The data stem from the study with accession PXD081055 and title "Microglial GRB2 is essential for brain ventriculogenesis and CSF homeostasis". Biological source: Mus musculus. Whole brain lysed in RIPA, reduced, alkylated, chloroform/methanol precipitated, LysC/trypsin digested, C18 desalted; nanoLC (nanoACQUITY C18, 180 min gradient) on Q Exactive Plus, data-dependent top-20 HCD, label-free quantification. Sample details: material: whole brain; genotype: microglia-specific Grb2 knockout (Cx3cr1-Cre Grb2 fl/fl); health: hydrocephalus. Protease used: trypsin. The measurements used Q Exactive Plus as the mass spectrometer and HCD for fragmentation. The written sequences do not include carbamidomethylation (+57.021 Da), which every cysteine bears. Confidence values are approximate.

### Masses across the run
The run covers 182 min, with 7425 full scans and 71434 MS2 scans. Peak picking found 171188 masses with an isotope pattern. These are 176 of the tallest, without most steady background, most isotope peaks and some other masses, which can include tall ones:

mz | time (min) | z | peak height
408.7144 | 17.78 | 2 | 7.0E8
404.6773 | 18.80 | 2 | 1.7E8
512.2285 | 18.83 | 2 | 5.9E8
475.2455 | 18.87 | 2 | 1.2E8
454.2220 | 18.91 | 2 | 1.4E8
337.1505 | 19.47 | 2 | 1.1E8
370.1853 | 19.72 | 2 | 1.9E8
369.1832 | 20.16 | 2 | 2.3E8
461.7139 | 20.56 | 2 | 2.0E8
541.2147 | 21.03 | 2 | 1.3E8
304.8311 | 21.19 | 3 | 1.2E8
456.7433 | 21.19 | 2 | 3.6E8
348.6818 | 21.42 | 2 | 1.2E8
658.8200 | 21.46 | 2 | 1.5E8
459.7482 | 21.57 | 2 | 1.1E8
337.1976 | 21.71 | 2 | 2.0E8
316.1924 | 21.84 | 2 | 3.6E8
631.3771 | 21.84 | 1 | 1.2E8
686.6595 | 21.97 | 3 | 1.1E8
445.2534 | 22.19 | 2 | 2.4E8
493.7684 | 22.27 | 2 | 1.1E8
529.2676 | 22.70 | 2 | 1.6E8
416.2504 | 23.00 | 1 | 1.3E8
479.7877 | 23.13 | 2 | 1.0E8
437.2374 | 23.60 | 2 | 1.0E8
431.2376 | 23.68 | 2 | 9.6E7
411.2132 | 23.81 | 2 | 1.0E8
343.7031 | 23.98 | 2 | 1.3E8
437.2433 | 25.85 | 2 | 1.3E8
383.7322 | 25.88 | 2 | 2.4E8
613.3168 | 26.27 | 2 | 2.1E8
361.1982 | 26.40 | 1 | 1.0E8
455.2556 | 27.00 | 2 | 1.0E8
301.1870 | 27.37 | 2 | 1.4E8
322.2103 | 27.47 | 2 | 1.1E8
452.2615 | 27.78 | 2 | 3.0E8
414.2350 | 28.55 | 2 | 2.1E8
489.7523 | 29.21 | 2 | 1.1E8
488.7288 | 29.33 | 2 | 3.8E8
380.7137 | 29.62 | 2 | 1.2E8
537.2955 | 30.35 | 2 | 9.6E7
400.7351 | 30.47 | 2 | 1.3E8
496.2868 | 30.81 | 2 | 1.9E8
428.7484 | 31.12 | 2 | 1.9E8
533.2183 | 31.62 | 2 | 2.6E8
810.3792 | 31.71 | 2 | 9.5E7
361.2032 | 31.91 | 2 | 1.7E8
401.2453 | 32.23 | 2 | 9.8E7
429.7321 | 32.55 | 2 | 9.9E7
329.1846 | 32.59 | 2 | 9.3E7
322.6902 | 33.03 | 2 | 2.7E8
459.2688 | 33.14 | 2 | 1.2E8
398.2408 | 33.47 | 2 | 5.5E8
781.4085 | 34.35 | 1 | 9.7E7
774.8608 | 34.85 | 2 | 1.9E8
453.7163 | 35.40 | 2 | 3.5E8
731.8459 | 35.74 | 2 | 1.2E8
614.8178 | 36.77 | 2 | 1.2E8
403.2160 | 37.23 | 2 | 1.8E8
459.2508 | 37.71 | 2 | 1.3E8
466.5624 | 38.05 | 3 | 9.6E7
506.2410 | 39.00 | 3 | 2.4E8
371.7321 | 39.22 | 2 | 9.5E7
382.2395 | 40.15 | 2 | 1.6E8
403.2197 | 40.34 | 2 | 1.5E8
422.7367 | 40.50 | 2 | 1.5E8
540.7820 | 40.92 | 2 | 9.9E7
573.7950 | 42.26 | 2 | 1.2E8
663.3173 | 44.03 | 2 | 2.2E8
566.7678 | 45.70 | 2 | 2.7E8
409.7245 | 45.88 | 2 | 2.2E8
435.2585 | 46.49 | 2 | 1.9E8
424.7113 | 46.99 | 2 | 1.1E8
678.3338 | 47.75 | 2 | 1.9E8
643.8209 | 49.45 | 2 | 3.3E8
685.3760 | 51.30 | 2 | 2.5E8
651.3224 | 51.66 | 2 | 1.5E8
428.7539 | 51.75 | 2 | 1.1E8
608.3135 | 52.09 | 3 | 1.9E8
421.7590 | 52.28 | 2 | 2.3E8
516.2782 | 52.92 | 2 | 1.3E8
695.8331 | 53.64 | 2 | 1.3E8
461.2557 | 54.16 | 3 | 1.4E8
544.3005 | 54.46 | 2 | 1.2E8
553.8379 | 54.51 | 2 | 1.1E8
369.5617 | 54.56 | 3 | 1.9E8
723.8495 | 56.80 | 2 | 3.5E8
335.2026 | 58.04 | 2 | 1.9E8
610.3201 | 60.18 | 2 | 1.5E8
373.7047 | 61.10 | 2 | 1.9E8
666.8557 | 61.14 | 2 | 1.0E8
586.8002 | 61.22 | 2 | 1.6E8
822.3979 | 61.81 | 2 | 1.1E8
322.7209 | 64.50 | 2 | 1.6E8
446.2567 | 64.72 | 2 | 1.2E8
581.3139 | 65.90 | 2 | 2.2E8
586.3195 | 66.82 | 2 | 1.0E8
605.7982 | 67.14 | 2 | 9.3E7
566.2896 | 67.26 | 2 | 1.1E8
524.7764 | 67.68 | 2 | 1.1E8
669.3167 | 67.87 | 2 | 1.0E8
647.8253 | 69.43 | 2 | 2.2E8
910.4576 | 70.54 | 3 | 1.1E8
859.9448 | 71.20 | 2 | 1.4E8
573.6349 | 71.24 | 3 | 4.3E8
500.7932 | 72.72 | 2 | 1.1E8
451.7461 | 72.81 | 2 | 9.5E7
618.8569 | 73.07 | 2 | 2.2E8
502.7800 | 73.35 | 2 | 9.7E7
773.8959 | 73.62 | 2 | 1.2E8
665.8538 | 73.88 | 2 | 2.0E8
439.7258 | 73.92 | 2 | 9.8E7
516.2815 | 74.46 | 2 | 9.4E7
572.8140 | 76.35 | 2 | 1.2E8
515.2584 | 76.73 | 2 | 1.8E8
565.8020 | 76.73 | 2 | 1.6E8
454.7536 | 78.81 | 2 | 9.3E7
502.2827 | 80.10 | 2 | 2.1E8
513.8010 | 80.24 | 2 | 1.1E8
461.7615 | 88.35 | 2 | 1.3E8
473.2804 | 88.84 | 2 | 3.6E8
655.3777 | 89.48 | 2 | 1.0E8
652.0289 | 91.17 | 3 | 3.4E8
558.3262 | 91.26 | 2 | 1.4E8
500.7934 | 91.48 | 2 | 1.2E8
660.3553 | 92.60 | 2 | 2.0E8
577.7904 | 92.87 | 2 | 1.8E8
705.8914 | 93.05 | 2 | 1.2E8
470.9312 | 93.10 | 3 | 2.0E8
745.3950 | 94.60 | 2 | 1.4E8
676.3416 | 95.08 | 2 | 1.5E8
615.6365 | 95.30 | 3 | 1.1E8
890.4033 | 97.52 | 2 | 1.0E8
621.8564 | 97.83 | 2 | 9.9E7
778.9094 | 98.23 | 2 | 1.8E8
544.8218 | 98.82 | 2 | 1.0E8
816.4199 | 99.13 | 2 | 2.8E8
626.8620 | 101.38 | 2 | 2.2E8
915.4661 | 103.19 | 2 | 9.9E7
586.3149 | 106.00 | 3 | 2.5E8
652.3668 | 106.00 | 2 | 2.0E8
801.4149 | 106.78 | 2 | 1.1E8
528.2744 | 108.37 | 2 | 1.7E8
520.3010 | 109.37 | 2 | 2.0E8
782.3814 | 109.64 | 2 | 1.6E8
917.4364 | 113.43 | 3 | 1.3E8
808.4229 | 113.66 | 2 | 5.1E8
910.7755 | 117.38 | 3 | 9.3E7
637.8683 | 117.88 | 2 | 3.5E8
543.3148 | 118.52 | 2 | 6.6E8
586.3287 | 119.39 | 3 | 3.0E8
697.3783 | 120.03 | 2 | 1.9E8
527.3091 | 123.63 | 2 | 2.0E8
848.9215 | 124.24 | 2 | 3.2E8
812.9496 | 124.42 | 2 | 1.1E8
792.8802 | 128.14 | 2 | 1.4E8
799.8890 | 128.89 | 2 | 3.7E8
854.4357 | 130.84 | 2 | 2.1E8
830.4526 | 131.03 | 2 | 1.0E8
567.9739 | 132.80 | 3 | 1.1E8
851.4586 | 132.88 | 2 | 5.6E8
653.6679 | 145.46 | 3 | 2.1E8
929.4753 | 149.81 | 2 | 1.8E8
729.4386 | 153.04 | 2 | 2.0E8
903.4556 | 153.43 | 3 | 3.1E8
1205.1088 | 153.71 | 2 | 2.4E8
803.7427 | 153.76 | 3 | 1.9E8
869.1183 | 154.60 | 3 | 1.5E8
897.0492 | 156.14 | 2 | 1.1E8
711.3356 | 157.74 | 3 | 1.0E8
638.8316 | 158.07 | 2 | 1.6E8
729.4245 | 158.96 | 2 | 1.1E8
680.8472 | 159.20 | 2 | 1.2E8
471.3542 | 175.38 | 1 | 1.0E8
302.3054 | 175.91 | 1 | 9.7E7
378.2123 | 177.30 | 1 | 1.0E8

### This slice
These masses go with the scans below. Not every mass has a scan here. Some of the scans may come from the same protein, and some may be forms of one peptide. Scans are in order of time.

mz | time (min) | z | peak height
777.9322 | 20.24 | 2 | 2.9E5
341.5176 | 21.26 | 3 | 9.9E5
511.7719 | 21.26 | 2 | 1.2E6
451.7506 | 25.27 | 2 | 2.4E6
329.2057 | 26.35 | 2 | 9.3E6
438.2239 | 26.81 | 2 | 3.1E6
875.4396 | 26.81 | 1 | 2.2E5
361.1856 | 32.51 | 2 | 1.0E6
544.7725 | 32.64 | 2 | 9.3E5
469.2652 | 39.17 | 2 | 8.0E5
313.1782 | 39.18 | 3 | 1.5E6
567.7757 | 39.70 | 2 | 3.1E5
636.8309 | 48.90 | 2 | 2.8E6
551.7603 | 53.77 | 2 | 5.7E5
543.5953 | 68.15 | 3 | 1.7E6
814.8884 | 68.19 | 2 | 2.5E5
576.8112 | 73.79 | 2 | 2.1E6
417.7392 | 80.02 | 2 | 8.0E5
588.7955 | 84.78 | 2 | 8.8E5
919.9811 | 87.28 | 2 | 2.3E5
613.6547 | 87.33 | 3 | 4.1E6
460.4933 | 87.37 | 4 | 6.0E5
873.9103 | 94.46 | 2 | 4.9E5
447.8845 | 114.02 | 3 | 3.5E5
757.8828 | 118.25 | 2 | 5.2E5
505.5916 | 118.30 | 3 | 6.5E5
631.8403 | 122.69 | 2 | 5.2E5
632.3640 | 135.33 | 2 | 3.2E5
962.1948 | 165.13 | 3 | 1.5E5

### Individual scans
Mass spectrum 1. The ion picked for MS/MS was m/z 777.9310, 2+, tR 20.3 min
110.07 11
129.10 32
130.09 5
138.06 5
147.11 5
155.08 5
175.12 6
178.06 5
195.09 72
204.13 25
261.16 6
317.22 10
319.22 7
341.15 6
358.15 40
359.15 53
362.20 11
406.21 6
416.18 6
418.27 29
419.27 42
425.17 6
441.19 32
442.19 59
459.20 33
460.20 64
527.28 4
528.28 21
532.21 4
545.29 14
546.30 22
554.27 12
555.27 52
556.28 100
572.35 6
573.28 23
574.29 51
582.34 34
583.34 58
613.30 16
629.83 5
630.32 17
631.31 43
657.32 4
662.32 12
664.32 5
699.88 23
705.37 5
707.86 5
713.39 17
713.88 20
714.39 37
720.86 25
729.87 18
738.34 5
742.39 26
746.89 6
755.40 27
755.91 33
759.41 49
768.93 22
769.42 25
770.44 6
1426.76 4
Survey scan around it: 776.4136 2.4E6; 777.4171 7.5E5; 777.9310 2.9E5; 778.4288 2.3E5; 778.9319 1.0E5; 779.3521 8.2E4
Peptide: KPASGTDKPTPLTNK
Match probability: 0.90
From: Arf-GAP with SH3 domain, ANK repeat and PH domain-containing protein 2 (Asap2, Q7SIG6)
Ions assigned: 147.11 (y1); 261.16 (y2); 362.20 (y3); 572.35 (y5); 770.44 (y7); 629.83 (y12++); 1426.76 (y14); 713.88 (y14++); 657.32 (b7); 129.10 (y1-H2O); 130.09 (y1-NH3); 705.37 (y14-NH3++); 768.93 (prec-H2O++); 769.42 (prec-NH3++)

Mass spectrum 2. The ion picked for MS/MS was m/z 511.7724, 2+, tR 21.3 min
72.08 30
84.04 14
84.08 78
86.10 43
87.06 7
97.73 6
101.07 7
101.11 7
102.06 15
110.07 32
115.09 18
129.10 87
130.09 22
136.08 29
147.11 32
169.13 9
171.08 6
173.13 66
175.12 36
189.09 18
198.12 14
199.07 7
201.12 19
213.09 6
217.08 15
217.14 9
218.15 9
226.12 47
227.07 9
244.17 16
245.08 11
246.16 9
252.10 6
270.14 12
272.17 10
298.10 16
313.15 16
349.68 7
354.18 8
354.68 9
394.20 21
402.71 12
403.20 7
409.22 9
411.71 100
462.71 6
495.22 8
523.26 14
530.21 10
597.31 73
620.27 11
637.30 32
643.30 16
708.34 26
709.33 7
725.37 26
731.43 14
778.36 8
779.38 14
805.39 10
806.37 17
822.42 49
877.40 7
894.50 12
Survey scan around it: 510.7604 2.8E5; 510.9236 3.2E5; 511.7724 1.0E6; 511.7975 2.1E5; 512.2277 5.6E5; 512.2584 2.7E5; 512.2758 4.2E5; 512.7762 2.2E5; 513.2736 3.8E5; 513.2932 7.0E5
Peptide: SLPQSPTHR
Match probability: 0.95
From: Caskin-1 (Caskin1, Q6P9K8)
Ions assigned: 175.12 (y1); 597.31 (y5); 725.37 (y6); 822.42 (y7); 411.71 (y7++); 201.12 (b2); 708.34 (y6-NH3); 354.18 (y6-H2O++); 354.68 (y6-NH3++); 805.39 (y7-NH3); 402.71 (y7-H2O++); 403.20 (y7-NH3++); 173.13 (a2); 313.15 (int PQS); 84.04 (Imm-Q-NH3); 86.10 (Imm-L/I); 101.07 (Imm-Q); 110.07 (Imm-H)
Another precursor seems to contribute: EDAANNYAR (2+), giving 245.08 (b2); 246.16 (y2); 409.22 (y3); 523.26 (y4); 637.30 (y5); 779.38 (y7)

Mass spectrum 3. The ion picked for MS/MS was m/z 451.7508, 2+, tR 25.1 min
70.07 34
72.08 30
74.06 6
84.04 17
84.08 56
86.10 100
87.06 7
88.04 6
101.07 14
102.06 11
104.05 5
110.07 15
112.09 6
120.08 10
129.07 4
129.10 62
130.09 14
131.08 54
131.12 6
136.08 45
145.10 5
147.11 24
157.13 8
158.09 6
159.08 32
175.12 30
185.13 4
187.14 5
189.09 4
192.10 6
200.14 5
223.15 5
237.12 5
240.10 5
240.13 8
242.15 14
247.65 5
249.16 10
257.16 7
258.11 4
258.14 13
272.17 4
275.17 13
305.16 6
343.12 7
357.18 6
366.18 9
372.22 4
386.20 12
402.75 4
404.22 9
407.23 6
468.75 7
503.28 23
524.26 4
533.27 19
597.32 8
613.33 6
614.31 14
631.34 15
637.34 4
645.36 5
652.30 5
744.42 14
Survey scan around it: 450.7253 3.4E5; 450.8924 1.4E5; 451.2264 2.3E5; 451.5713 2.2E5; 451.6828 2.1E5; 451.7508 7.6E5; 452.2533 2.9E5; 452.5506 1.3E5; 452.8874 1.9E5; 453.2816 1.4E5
Peptide: SALQVEQK
Match probability: 0.99
From: Arf-GAP with SH3 domain, ANK repeat and PH domain-containing protein 2 (Asap2, Q7SIG6)
Ions assigned: 147.11 (y1); 275.17 (y2); 503.28 (y4); 631.34 (y5); 744.42 (y6); 159.08 (b2); 129.10 (y1-H2O); 130.09 (y1-NH3); 257.16 (y2-H2O); 258.14 (y2-NH3); 386.20 (y3-H2O); 613.33 (y5-H2O); 614.31 (y5-NH3); 131.08 (a2); 157.13 (int AL-CO); 185.13 (int AL); 240.10 (int EQ-H2O); 242.15 (int LQ); 258.11 (int EQ); 357.18 (int QVE); 72.08 (Imm-V); 84.04 (Imm-E-H2O); 84.08 (Imm-K-NH3); 86.10 (Imm-L/I); 101.07 (Imm-Q); 102.06 (Imm-E)

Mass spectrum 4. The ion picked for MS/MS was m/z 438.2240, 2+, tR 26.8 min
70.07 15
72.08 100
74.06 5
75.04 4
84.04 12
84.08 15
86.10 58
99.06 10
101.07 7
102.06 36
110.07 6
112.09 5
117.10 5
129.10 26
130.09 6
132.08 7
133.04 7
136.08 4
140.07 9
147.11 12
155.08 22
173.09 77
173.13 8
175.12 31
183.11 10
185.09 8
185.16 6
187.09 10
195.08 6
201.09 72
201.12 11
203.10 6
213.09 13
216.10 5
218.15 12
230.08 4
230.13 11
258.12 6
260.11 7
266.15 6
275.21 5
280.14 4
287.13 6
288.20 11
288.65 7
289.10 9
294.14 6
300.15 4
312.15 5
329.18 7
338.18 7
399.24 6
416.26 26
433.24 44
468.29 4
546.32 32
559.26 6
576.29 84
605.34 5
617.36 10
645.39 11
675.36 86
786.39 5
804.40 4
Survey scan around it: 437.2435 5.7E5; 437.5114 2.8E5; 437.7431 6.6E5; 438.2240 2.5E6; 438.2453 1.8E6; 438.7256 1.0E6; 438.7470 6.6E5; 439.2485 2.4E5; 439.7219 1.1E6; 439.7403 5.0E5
Peptide: AEVCQLR
Match probability: 0.99
From: Liprin-alpha-3 (Ppfia3, P60469)
Ions assigned: 175.12 (y1); 288.20 (y2); 416.26 (y3); 576.29 (y4); 288.65 (y4++); 675.36 (y5); 338.18 (y5++); 804.40 (y6); 201.09 (b2); 300.15 (b3); 399.24 (y3-NH3); 559.26 (y4-NH3); 280.14 (y4-NH3++); 786.39 (y6-H2O); 173.09 (a2); 260.11 (int VC); 289.10 (int CQ); 72.08 (Imm-V); 84.04 (Imm-E-H2O); 86.10 (Imm-L/I); 101.07 (Imm-Q); 102.06 (Imm-E); 112.09 (Imm-R-NH3); 133.04 (Imm-C(cam))

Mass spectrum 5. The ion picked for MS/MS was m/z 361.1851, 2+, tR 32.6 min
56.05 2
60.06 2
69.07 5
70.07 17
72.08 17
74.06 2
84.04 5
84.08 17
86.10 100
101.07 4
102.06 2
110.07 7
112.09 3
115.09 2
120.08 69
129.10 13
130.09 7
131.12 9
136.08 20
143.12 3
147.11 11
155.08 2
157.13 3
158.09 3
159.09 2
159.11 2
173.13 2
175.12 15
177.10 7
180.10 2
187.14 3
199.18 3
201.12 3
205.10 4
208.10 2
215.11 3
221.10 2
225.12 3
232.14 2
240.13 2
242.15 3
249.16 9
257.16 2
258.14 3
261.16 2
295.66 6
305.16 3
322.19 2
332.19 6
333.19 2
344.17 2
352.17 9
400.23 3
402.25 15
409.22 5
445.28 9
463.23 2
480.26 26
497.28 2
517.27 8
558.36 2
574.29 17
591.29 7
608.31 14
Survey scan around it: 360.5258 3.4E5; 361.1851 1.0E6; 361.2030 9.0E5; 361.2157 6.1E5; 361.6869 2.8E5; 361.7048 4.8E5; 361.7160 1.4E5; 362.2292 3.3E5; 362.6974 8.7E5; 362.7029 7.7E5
Peptide: FGDGIGR
Match probability: 0.99
From: Metabotropic glutamate receptor 2 (Grm2, Q14BI2)
Ions assigned: 175.12 (y1); 232.14 (y2); 402.25 (y4); 517.27 (y5); 574.29 (y6); 205.10 (b2); 158.09 (y1-NH3); 215.11 (y2-NH3); 177.10 (a2); 86.10 (Imm-L/I); 112.09 (Imm-R-NH3); 120.08 (Imm-F)

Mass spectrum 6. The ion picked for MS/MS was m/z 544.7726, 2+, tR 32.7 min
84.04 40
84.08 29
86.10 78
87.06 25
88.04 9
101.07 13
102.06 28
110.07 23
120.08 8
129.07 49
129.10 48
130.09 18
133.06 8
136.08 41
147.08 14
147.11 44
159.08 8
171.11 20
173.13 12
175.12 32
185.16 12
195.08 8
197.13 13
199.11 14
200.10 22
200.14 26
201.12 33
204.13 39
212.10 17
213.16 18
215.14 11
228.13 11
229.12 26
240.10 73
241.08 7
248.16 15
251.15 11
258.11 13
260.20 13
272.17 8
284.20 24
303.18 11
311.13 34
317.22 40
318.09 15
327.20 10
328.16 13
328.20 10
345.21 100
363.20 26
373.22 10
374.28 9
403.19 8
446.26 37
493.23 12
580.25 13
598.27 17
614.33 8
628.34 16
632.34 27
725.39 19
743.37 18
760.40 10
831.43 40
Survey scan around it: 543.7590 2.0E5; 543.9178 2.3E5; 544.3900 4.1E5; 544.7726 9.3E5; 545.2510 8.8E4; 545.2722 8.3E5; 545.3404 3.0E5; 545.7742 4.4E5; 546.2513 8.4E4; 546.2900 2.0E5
Peptide: EQAQWTPTK
Match probability: 0.99
From: Centrosomal protein of 170 kDa (Cep170, Q6A065)
Ions assigned: 147.11 (y1); 248.16 (y2); 345.21 (y3); 446.26 (y4); 632.34 (y5); 760.40 (y6); 831.43 (y7); 258.11 (b2); 129.10 (y1-H2O); 130.09 (y1-NH3); 327.20 (y3-H2O); 614.33 (y5-H2O); 743.37 (y6-NH3); 240.10 (b2-H2O); 241.08 (b2-NH3); 311.13 (b3-H2O); 102.06 (a1); 328.16 (int QAQ); 84.04 (Imm-E-H2O); 84.08 (Imm-K-NH3); 101.07 (Imm-Q)

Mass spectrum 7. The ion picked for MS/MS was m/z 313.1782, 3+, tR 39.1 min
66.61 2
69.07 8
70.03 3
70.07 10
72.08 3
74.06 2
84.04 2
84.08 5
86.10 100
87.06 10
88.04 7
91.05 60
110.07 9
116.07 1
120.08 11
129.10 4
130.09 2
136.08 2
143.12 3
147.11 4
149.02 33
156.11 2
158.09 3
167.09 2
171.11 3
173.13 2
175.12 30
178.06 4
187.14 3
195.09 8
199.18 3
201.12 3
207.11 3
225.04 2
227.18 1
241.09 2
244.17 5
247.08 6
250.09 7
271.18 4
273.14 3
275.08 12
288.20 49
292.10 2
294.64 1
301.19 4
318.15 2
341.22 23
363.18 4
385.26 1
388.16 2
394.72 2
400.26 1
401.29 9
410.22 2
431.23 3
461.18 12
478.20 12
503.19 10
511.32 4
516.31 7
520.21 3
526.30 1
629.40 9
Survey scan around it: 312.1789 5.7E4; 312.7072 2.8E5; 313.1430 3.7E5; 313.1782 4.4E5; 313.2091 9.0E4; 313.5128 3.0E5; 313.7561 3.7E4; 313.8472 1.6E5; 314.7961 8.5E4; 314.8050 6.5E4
Peptide: NGHIDIIR
Match probability: 0.99
From: Caskin-1 (Caskin1, Q6P9K8)
Ions assigned: 175.12 (y1); 288.20 (y2); 401.29 (y3); 516.31 (y4); 629.40 (y5); 158.09 (y1-NH3); 271.18 (y2-NH3); 292.10 (b3-NH3); 520.21 (b5-NH3); 87.06 (a1); 167.09 (int GH-CO); 195.09 (int GH); 199.18 (int II-CO); 227.18 (int II); 86.10 (Imm-L/I); 88.04 (Imm-D); 110.07 (Imm-H)

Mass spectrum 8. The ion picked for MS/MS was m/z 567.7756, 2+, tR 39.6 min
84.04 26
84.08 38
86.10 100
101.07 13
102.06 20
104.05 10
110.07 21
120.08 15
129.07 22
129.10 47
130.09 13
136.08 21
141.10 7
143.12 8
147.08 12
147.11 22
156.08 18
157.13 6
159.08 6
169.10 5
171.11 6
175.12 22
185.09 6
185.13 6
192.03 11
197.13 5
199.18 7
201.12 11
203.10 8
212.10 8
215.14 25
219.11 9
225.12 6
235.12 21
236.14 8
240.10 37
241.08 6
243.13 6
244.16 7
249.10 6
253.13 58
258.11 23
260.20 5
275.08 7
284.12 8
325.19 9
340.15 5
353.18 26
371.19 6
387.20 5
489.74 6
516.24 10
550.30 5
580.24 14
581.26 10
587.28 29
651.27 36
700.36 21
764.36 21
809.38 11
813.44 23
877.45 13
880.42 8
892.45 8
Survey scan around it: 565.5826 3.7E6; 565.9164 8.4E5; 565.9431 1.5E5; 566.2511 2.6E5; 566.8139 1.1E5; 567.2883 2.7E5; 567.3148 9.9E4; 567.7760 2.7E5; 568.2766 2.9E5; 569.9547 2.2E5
Peptide: EQLLAEM[Oxidation]ER
Match probability: 0.99
From: Liprin-alpha-3 (Ppfia3, P60469)
Ions assigned: 175.12 (y1); 580.24 (y4); 651.27 (y5); 764.36 (y6); 877.45 (y7); 258.11 (b2); 371.19 (b3); 387.20 (y3-CH4SO); 516.24 (y4-CH4SO); 587.28 (y5-CH4SO); 700.36 (y6-CH4SO); 813.44 (y7-CH4SO); 240.10 (b2-H2O); 241.08 (b2-NH3); 353.18 (b3-H2O); 102.06 (a1); 84.04 (Imm-E-H2O); 86.10 (Imm-L/I); 101.07 (Imm-Q); 104.05 (Imm-M)

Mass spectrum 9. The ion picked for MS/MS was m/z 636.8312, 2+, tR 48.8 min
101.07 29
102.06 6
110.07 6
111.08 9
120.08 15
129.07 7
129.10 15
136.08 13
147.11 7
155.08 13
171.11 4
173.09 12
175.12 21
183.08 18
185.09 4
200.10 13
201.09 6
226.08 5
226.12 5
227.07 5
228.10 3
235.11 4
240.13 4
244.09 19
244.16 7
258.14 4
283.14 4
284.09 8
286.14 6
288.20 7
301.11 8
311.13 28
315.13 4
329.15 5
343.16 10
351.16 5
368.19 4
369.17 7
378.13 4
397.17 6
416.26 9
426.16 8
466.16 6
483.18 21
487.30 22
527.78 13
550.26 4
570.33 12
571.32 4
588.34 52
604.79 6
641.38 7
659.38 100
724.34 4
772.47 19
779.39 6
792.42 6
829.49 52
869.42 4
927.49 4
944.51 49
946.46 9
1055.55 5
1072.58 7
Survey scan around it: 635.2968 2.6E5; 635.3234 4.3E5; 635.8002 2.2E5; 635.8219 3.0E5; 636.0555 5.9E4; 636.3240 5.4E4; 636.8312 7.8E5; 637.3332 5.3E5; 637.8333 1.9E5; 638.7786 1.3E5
Peptide: EAQDGLATAQLR
Match probability: 0.99
From: Liprin-alpha-3 (Ppfia3, P60469)
Ions assigned: 175.12 (y1); 288.20 (y2); 416.26 (y3); 487.30 (y4); 588.34 (y5); 659.38 (y6); 772.47 (y7); 829.49 (y8); 944.51 (y9); 1072.58 (y10); 201.09 (b2); 329.15 (b3); 570.33 (y5-H2O); 571.32 (y5-NH3); 641.38 (y6-H2O); 927.49 (y9-NH3); 1055.55 (y10-NH3); 527.78 (y10-H2O++); 183.08 (b2-H2O); 311.13 (b3-H2O); 426.16 (b4-H2O); 483.18 (b5-H2O); 102.06 (a1); 173.09 (a2); 171.11 (int GL); 200.10 (int AQ); 244.09 (int QD); 286.14 (int DGL); 301.11 (int QDG); 315.13 (int AQD); 101.07 (Imm-Q)

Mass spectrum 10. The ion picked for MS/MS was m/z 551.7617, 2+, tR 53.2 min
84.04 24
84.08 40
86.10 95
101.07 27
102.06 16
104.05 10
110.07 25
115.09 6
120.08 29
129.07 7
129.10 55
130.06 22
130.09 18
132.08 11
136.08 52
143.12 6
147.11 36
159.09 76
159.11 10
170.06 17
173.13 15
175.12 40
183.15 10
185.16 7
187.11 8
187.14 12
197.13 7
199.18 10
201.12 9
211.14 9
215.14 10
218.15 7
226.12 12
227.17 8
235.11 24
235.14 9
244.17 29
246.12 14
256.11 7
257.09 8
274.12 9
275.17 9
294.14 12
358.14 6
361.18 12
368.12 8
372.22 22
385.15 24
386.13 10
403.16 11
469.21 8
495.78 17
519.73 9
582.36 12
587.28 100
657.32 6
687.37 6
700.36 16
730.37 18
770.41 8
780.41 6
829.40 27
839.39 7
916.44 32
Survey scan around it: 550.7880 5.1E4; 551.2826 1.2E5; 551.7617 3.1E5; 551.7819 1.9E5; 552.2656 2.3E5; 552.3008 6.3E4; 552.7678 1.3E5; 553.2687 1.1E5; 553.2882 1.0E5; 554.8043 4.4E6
Peptide: WSEIPEADR
Match probability: 0.99
From: Protein sidekick-2 (Sdk2, Q6V4S5)
Ions assigned: 175.12 (y1); 361.18 (y3); 587.28 (y5); 294.14 (y5++); 700.36 (y6); 829.40 (y7); 916.44 (y8); 274.12 (b2); 403.16 (b3); 256.11 (b2-H2O); 385.15 (b3-H2O); 246.12 (a2); 84.04 (Imm-E-H2O); 86.10 (Imm-L/I); 102.06 (Imm-E); 159.09 (Imm-W)

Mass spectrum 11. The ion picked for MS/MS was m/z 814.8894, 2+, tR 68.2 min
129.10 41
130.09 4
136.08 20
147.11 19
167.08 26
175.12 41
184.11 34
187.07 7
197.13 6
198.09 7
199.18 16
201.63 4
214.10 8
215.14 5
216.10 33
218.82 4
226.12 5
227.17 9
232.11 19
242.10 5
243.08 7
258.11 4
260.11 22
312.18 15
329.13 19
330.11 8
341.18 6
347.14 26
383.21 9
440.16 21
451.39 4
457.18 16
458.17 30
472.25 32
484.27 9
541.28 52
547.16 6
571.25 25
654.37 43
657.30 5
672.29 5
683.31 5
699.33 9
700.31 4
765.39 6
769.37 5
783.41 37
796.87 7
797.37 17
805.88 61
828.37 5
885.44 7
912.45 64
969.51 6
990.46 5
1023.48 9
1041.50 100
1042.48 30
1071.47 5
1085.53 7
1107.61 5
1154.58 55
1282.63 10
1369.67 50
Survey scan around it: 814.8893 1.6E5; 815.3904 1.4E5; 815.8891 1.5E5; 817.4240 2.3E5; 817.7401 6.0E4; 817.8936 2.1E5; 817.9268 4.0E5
Peptide: QMSQLEEELGTAHR
Match probability: 0.99
From: Liprin-alpha-3 (Ppfia3, P60469)
Ions assigned: 175.12 (y1); 312.18 (y2); 383.21 (y3); 484.27 (y4); 541.28 (y5); 654.37 (y6); 783.41 (y7); 912.45 (y8); 1041.50 (y9); 1154.58 (y10); 1282.63 (y11); 1369.67 (y12); 260.11 (b2); 347.14 (b3); 1023.48 (y9-H2O); 242.10 (b2-H2O); 243.08 (b2-NH3); 329.13 (b3-H2O); 330.11 (b3-NH3); 457.18 (b4-H2O); 458.17 (b4-NH3); 571.25 (b5-NH3); 1071.47 (b9-NH3); 232.11 (a2); 805.88 (prec-H2O++); 198.09 (int SQ-H2O); 216.10 (int SQ)

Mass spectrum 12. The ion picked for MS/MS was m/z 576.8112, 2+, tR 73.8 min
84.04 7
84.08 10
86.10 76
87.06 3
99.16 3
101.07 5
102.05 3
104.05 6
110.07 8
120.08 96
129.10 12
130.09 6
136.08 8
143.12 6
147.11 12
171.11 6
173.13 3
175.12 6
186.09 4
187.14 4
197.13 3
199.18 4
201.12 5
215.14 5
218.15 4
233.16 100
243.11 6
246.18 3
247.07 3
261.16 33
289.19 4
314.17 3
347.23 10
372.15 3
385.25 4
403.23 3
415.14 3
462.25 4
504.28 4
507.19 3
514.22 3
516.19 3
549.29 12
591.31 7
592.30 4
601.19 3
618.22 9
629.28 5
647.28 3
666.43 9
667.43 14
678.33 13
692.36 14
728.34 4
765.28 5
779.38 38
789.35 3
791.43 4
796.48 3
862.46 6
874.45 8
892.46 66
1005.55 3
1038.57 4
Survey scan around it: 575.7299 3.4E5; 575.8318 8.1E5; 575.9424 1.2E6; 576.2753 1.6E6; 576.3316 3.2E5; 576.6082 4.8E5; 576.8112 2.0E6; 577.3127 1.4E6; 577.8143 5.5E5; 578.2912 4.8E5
Peptide: FILTESDTVK
Match probability: 0.99
From: Caskin-1 (Caskin1, Q6P9K8)
Ions assigned: 147.11 (y1); 246.18 (y2); 347.23 (y3); 462.25 (y4); 549.29 (y5); 678.33 (y6); 779.38 (y7); 892.46 (y8); 1005.55 (y9); 261.16 (b2); 129.10 (y1-H2O); 130.09 (y1-NH3); 874.45 (y8-H2O); 233.16 (a2); 173.13 (int TV-CO); 187.14 (int LT-CO); 197.13 (int LT-H2O); 201.12 (int TV); 215.14 (int LT); 84.04 (Imm-E-H2O); 84.08 (Imm-K-NH3); 86.10 (Imm-L/I); 102.05 (Imm-E); 120.08 (Imm-F)

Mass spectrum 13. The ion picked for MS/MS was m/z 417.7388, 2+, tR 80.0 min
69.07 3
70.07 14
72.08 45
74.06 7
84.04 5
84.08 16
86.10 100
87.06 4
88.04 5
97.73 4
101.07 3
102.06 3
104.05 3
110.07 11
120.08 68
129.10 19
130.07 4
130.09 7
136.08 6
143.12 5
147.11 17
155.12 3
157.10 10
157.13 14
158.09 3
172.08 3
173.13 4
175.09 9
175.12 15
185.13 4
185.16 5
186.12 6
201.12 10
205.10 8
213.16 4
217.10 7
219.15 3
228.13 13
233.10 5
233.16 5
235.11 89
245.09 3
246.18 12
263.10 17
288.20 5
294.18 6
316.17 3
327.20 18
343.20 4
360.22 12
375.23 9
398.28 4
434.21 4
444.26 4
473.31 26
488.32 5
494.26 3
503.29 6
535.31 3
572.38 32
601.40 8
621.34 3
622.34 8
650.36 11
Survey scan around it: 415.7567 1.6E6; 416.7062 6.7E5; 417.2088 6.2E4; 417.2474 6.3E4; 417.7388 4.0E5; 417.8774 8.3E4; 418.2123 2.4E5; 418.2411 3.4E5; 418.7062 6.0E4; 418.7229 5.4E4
Peptide: DFVLNVK
Match probability: 0.99
From: Metabotropic glutamate receptor 2 (Grm2, Q14BI2)
Ions assigned: 147.11 (y1); 246.18 (y2); 360.22 (y3); 473.31 (y4); 572.38 (y5); 263.10 (b2); 129.10 (y1-H2O); 130.09 (y1-NH3); 343.20 (y3-NH3); 245.09 (b2-H2O); 88.04 (a1); 235.11 (a2); 185.16 (int VL-CO); 213.16 (int VL); 228.13 (int LN); 327.20 (int VLN); 72.08 (Imm-V); 84.08 (Imm-K-NH3); 86.10 (Imm-L/I); 87.06 (Imm-N); 120.08 (Imm-F)

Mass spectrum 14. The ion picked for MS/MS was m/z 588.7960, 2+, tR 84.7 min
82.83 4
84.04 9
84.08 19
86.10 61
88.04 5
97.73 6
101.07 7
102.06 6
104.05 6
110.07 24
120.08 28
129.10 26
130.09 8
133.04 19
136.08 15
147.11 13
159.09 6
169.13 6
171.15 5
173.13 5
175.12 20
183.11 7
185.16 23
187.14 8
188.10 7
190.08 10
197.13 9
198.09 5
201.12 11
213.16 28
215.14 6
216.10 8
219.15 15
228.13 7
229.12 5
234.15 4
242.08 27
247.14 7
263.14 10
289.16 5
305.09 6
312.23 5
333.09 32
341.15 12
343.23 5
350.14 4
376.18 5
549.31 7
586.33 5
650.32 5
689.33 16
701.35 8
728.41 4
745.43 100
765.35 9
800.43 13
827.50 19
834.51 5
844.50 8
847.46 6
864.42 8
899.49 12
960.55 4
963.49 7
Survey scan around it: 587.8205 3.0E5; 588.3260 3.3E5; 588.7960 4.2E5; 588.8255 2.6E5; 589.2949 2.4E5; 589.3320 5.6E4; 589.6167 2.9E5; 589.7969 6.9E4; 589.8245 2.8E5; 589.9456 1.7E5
Peptide: DGCVPVFQVR
Match probability: 0.70
From: XK-related protein 4 (Xkr4, Q5GH67), if the peptide is right
Ions assigned: 175.12 (y1); 549.31 (y4); 745.43 (y6); 844.50 (y7); 333.09 (b3); 728.41 (y6-NH3); 88.04 (a1); 305.09 (a3); 84.04 (Imm-Q-NH3); 101.07 (Imm-Q); 120.08 (Imm-F); 133.04 (Imm-C(cam))

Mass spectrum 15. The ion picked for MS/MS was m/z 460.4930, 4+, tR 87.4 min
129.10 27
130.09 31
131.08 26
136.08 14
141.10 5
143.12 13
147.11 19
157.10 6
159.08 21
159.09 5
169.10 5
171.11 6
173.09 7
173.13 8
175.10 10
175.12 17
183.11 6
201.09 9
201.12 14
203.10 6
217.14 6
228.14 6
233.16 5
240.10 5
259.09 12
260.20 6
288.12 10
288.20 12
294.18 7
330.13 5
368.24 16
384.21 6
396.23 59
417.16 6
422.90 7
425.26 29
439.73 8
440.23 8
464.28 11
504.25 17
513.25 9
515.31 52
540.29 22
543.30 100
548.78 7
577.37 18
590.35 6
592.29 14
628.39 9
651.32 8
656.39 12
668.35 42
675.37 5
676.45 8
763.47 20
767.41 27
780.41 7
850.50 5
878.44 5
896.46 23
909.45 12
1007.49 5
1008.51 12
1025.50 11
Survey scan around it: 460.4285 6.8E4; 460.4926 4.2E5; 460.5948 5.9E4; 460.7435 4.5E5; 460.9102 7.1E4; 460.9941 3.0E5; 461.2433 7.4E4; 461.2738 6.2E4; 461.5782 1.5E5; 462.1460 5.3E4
Peptide: RAPAFLSAEEVQDHLR
Match probability: 0.99
From: Ketimine reductase mu-crystallin (Crym, O54983)
Ions assigned: 175.12 (y1); 288.20 (y2); 425.26 (y3); 540.29 (y4); 668.35 (y5); 767.41 (y6); 384.21 (y6++); 896.46 (y7); 1025.50 (y8); 513.25 (y8++); 548.78 (y9++); 592.29 (y10++); 228.14 (b2); 396.23 (b4); 543.30 (b5); 656.39 (b6); 651.32 (y5-NH3); 878.44 (y7-H2O); 439.73 (y7-H2O++); 1007.49 (y8-H2O); 504.25 (y8-H2O++); 368.24 (a4); 515.31 (a5); 628.39 (a6); 131.08 (int SA-CO); 141.10 (int AP-CO); 159.08 (int SA); 169.10 (int AP); 173.09 (int AE-CO); 173.13 (int LS-CO); 183.11 (int LS-H2O); 201.09 (int AE); 201.12 (int LS); 259.09 (int EE); 288.12 (int SAE); 330.13 (int AEE); 417.16 (int SAEE); 440.23 (y7-H2O++ M+1)

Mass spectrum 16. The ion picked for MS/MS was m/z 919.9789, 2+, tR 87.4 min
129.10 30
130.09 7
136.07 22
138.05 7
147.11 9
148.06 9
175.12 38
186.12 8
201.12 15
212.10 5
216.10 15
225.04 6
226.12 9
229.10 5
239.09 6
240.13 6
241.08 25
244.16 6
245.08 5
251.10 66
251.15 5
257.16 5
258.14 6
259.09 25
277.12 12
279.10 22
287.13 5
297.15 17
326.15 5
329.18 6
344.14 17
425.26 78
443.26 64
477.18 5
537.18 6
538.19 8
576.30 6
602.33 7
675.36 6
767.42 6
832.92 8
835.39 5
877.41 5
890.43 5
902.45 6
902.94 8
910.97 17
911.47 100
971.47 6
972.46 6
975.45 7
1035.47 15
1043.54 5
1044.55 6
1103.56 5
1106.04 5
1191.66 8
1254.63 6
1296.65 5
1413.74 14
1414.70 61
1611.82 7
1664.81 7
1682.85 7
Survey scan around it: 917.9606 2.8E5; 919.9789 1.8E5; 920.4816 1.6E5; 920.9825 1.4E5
Same neutral mass as scan 15, at another charge and at about the same time. Recurring here: scan 15's y1, y3 and y6.
Peptide: RAPAFLSAEEVQDHLR
Match probability: 0.90
From: Ketimine reductase mu-crystallin (Crym, O54983)
Ions assigned: 175.12 (y1); 425.26 (y3); 767.42 (y6); 1296.65 (y11); 1611.82 (y14); 1682.85 (y15); 1414.70 (b13); 832.92 (b15++); 910.97 (prec-H2O++); 911.47 (prec-NH3++)

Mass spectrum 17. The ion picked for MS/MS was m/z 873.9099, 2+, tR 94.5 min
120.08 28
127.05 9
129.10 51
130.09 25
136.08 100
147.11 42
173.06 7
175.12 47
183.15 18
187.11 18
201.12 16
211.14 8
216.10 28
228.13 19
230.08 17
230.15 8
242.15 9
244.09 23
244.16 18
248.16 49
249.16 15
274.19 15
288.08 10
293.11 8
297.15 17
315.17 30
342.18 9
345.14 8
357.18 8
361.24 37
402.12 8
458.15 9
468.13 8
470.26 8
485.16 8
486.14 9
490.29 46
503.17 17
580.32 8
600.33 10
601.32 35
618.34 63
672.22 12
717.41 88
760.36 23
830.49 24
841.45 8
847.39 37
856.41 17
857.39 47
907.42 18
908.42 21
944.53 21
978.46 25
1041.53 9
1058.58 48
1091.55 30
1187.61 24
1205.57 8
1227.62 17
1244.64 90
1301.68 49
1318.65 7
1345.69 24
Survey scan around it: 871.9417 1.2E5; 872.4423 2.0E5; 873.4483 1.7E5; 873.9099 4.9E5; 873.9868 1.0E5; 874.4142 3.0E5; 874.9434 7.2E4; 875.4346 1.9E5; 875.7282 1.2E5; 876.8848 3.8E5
Peptide: GDDNTGENNIVQELTK
Match probability: 0.99
From: Arf-GAP with SH3 domain, ANK repeat and PH domain-containing protein 2 (Asap2, Q7SIG6)
Ions assigned: 147.11 (y1); 248.16 (y2); 361.24 (y3); 490.29 (y4); 618.34 (y5); 717.41 (y6); 830.49 (y7); 944.53 (y8); 1058.58 (y9); 1187.61 (y10); 1244.64 (y11); 1345.69 (y12); 173.06 (b2); 288.08 (b3); 402.12 (b4); 503.17 (b5); 129.10 (y1-H2O); 130.09 (y1-NH3); 230.15 (y2-H2O); 600.33 (y5-H2O); 601.32 (y5-NH3); 1227.62 (y11-NH3); 485.16 (b5-H2O); 486.14 (b5-NH3); 672.22 (b7-NH3); 216.10 (int NT); 228.13 (int NI); 230.08 (int DN); 244.09 (int EN); 342.18 (int NNI); 357.18 (int VQE); 470.26 (int IVQE)

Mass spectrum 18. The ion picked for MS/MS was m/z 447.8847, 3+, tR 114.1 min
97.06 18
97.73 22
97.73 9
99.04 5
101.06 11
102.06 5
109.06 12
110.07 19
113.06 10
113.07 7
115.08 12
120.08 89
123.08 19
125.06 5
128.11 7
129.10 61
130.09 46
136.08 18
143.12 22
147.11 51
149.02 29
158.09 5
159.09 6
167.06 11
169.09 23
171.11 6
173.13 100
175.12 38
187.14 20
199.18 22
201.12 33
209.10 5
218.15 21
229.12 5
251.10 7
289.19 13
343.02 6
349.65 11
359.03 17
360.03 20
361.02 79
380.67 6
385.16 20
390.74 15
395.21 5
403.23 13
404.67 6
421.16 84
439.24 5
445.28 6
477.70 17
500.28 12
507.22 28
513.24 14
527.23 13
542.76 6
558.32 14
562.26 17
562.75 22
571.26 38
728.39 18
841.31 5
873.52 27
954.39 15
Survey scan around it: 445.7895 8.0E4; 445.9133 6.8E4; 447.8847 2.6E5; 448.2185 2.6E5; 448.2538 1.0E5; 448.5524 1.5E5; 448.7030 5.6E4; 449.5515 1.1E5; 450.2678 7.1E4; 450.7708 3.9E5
Peptide: SLGMAVEDLVAAK + a calcium ion in place of two protons (+37.947 Da) (site open)
Match probability: 0.90
From: Ketimine reductase mu-crystallin (Crym, O54983)
Ions assigned: 147.11 (y1); 218.15 (y2); 289.19 (y3); 542.76 (y10++); 571.26 (y11++); 201.12 (b2); 841.31 (b8); 954.39 (b9); 129.10 (y1-H2O); 130.09 (y1-NH3); 562.26 (y11-H2O++); 562.75 (y11-NH3++); 173.13 (a2)

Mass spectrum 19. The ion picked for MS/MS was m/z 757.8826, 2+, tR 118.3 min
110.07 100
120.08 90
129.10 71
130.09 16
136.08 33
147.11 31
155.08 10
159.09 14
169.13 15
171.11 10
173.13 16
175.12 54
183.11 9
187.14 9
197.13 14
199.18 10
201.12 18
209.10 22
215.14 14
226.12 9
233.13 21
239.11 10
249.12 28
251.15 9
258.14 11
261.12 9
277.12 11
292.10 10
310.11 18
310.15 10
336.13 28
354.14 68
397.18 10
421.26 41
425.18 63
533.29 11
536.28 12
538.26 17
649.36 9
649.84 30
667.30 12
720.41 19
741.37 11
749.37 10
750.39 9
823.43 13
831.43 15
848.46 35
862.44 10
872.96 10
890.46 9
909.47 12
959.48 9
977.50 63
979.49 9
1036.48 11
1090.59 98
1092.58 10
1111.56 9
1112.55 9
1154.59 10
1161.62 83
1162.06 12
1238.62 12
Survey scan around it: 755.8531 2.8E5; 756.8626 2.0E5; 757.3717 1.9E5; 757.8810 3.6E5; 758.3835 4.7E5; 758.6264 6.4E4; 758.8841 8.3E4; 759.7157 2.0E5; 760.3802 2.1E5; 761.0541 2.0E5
Peptide: DTHALEQALDFVR
Match probability: 0.99
From: Metabotropic glutamate receptor 2 (Grm2, Q14BI2)
Ions assigned: 175.12 (y1); 421.26 (y3); 536.28 (y4); 649.36 (y5); 848.46 (y7); 977.50 (y8); 1090.59 (y9); 1161.62 (y10); 649.84 (y11++); 354.14 (b3); 425.18 (b4); 538.26 (b5); 667.30 (b6); 831.43 (y7-NH3); 336.13 (b3-H2O); 397.18 (a4); 749.37 (prec-NH3++); 209.10 (int HA); 239.11 (int TH); 310.15 (int THA); 110.07 (Imm-H); 120.08 (Imm-F)

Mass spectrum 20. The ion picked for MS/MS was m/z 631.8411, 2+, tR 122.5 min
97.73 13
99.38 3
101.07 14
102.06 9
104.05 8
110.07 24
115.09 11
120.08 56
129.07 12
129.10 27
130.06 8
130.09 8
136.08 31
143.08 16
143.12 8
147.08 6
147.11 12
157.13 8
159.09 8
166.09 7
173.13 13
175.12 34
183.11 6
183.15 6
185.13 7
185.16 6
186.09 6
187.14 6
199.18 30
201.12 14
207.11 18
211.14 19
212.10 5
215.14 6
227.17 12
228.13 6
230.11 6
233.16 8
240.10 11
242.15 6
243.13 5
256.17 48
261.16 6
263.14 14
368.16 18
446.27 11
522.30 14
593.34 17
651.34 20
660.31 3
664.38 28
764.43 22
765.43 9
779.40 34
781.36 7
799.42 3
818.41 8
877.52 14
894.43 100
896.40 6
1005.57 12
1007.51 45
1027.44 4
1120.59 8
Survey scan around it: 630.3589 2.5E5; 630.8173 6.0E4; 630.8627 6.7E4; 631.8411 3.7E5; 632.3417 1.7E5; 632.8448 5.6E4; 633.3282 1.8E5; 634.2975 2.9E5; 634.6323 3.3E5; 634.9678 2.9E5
Peptide: AALIDDAFSLAR
Match probability: 0.99
From: Thyrotropin-releasing hormone-degrading ectoenzyme (Trhde, Q8K093)
Ions assigned: 175.12 (y1); 446.27 (y4); 593.34 (y5); 664.38 (y6); 779.40 (y7); 894.43 (y8); 1007.51 (y9); 143.08 (b2); 256.17 (b3); 115.09 (a2); 157.13 (int AL-CO); 173.13 (int SL-CO); 183.11 (int SL-H2O); 185.13 (int AL); 199.18 (int LI-CO); 201.12 (int SL); 227.17 (int LI); 120.08 (Imm-F)

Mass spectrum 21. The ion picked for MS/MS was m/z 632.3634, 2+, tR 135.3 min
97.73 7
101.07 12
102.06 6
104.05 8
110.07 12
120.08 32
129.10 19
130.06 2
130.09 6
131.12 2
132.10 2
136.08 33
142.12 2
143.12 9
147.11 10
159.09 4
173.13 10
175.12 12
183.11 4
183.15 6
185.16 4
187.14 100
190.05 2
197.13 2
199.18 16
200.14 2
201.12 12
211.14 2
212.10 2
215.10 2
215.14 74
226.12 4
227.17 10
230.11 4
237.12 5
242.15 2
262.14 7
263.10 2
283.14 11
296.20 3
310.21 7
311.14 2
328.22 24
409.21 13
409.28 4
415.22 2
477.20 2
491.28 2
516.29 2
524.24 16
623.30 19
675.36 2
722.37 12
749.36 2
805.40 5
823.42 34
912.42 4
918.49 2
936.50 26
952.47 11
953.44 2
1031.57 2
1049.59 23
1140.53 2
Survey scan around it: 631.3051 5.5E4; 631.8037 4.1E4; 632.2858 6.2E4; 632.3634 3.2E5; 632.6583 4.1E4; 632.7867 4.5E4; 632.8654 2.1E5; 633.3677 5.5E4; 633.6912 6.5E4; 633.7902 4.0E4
Peptide: TLLLTVVDFDK
Match probability: 0.99
From: Synaptotagmin-17 (Syt17, Q920M7)
Ions assigned: 147.11 (y1); 262.14 (y2); 409.21 (y3); 524.24 (y4); 623.30 (y5); 722.37 (y6); 823.42 (y7); 936.50 (y8); 1049.59 (y9); 215.14 (b2); 328.22 (b3); 129.10 (y1-H2O); 130.09 (y1-NH3); 805.40 (y7-H2O); 918.49 (y8-H2O); 1031.57 (y9-H2O); 516.29 (y9-H2O++); 197.13 (b2-H2O); 310.21 (b3-H2O); 187.14 (a2); 173.13 (int TV-CO); 183.11 (int TV-H2O); 199.18 (int LL-CO); 201.12 (int TV); 215.10 (int VD); 227.17 (int LL); 263.10 (int DF); 415.22 (int TVVD); 477.20 (int VDFD); 120.08 (Imm-F)

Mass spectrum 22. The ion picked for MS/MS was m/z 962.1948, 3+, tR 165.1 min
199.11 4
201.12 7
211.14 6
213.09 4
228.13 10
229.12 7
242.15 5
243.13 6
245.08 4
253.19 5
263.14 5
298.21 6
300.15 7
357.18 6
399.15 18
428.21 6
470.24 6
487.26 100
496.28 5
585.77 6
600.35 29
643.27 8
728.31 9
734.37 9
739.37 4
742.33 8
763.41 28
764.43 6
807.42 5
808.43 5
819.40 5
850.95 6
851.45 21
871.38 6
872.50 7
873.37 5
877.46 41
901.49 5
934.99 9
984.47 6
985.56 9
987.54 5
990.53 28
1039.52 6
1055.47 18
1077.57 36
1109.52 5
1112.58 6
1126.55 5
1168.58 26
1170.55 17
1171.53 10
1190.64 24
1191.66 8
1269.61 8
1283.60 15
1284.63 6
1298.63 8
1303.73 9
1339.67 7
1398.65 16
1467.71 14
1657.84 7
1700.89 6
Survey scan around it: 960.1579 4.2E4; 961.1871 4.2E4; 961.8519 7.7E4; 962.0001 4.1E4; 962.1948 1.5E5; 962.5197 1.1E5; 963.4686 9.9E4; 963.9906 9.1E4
Peptide: ALIPSSQNEVELGELLLSLNYLPSAGR with an M+1 precursor
Match probability: 0.90
From: Synaptotagmin-17 (Syt17, Q920M7)
Ions assigned: 487.26 (y5); 600.35 (y6); 763.41 (y7); 877.46 (y8); 990.53 (y9); 1077.57 (y10); 1190.64 (y11); 1303.73 (y12); 298.21 (b3); 1168.58 (b11); 1467.71 (b14); 470.24 (y5-NH3); 764.43 (y14-H2O++); 201.12 (int LS); 211.14 (int IP); 228.13 (int LN); 229.12 (int EV); 243.13 (int EL); 300.15 (int ELG); 643.27 (int PSSQNE)

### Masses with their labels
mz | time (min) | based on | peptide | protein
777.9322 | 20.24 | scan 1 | KPASGTDKPTPLTNK | Asap2
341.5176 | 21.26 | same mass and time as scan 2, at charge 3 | SLPQSPTHR | Caskin1
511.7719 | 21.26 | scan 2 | SLPQSPTHR | Caskin1
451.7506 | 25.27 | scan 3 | SALQVEQK | Asap2
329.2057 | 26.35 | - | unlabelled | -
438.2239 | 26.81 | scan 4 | AEVCQLR | Ppfia3
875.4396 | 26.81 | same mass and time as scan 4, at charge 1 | AEVCQLR | Ppfia3
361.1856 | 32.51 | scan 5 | FGDGIGR | Grm2
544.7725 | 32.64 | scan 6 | EQAQWTPTK | Cep170
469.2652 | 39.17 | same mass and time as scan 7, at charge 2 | NGHIDIIR | Caskin1
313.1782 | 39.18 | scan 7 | NGHIDIIR | Caskin1
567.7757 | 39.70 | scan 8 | EQLLAEM[Oxidation]ER | Ppfia3
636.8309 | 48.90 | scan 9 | EAQDGLATAQLR | Ppfia3
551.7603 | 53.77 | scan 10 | WSEIPEADR | Sdk2
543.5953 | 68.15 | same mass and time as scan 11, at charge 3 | QMSQLEEELGTAHR | Ppfia3
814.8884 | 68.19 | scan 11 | QMSQLEEELGTAHR | Ppfia3
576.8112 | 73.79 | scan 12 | FILTESDTVK | Caskin1
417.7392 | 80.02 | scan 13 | DFVLNVK | Grm2
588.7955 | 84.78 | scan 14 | DGCVPVFQVR (uncertain) | Xkr4, if the peptide is right
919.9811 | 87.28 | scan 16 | RAPAFLSAEEVQDHLR | Crym
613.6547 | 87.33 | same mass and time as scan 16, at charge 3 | RAPAFLSAEEVQDHLR | Crym
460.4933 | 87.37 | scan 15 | RAPAFLSAEEVQDHLR | Crym
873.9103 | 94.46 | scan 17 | GDDNTGENNIVQELTK | Asap2
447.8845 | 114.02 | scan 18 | SLGMAVEDLVAAK + a calcium ion in place of two protons (+37.947 Da) (site open) | Crym
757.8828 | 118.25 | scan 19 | DTHALEQALDFVR | Grm2
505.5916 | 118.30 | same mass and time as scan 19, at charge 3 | DTHALEQALDFVR | Grm2
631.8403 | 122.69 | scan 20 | AALIDDAFSLAR | Trhde
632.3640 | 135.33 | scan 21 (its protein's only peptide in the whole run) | TLLLTVVDFDK | Syt17 (rests on one peptide)
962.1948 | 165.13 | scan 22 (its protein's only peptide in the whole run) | ALIPSSQNEVELGELLLSLNYLPSAGR with an M+1 precursor | Syt17 (rests on one peptide)

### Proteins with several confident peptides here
- Scans 1, 3 and 17: 3 peptides of Arf-GAP with SH3 domain, ANK repeat and PH domain-containing protein 2 (Asap2, Q7SIG6). These scans cover residues 275-282, 409-424 and 849-863 of its 958 residues.
- Scans 2, 7 and 12: 3 peptides of Caskin-1 (Caskin1, Q6P9K8). These scans cover residues 199-206, 824-832 and 1142-1151 of its 1431 residues.
- Scans 4, 8, 9 and 11: 4 peptides of Liprin-alpha-3 (Ppfia3, P60469). These scans cover residues 48-59, 247-253, 262-275 and 481-489 of its 1194 residues.
- Scans 5, 13 and 19: 3 peptides of Metabotropic glutamate receptor 2 (Grm2, Q14BI2). These scans cover residues 95-107, 421-427 and 446-452 of its 872 residues.
- Scans 15, 16 and 18: 2 peptides of Ketimine reductase mu-crystallin (Crym, O54983). These scans cover residues 3-18 and 291-303 of its 313 residues.
- Scans 21 and 22: 2 peptides of Synaptotagmin-17 (Syt17, Q920M7). These scans cover residues 269-279 and 307-333 of its 470 residues.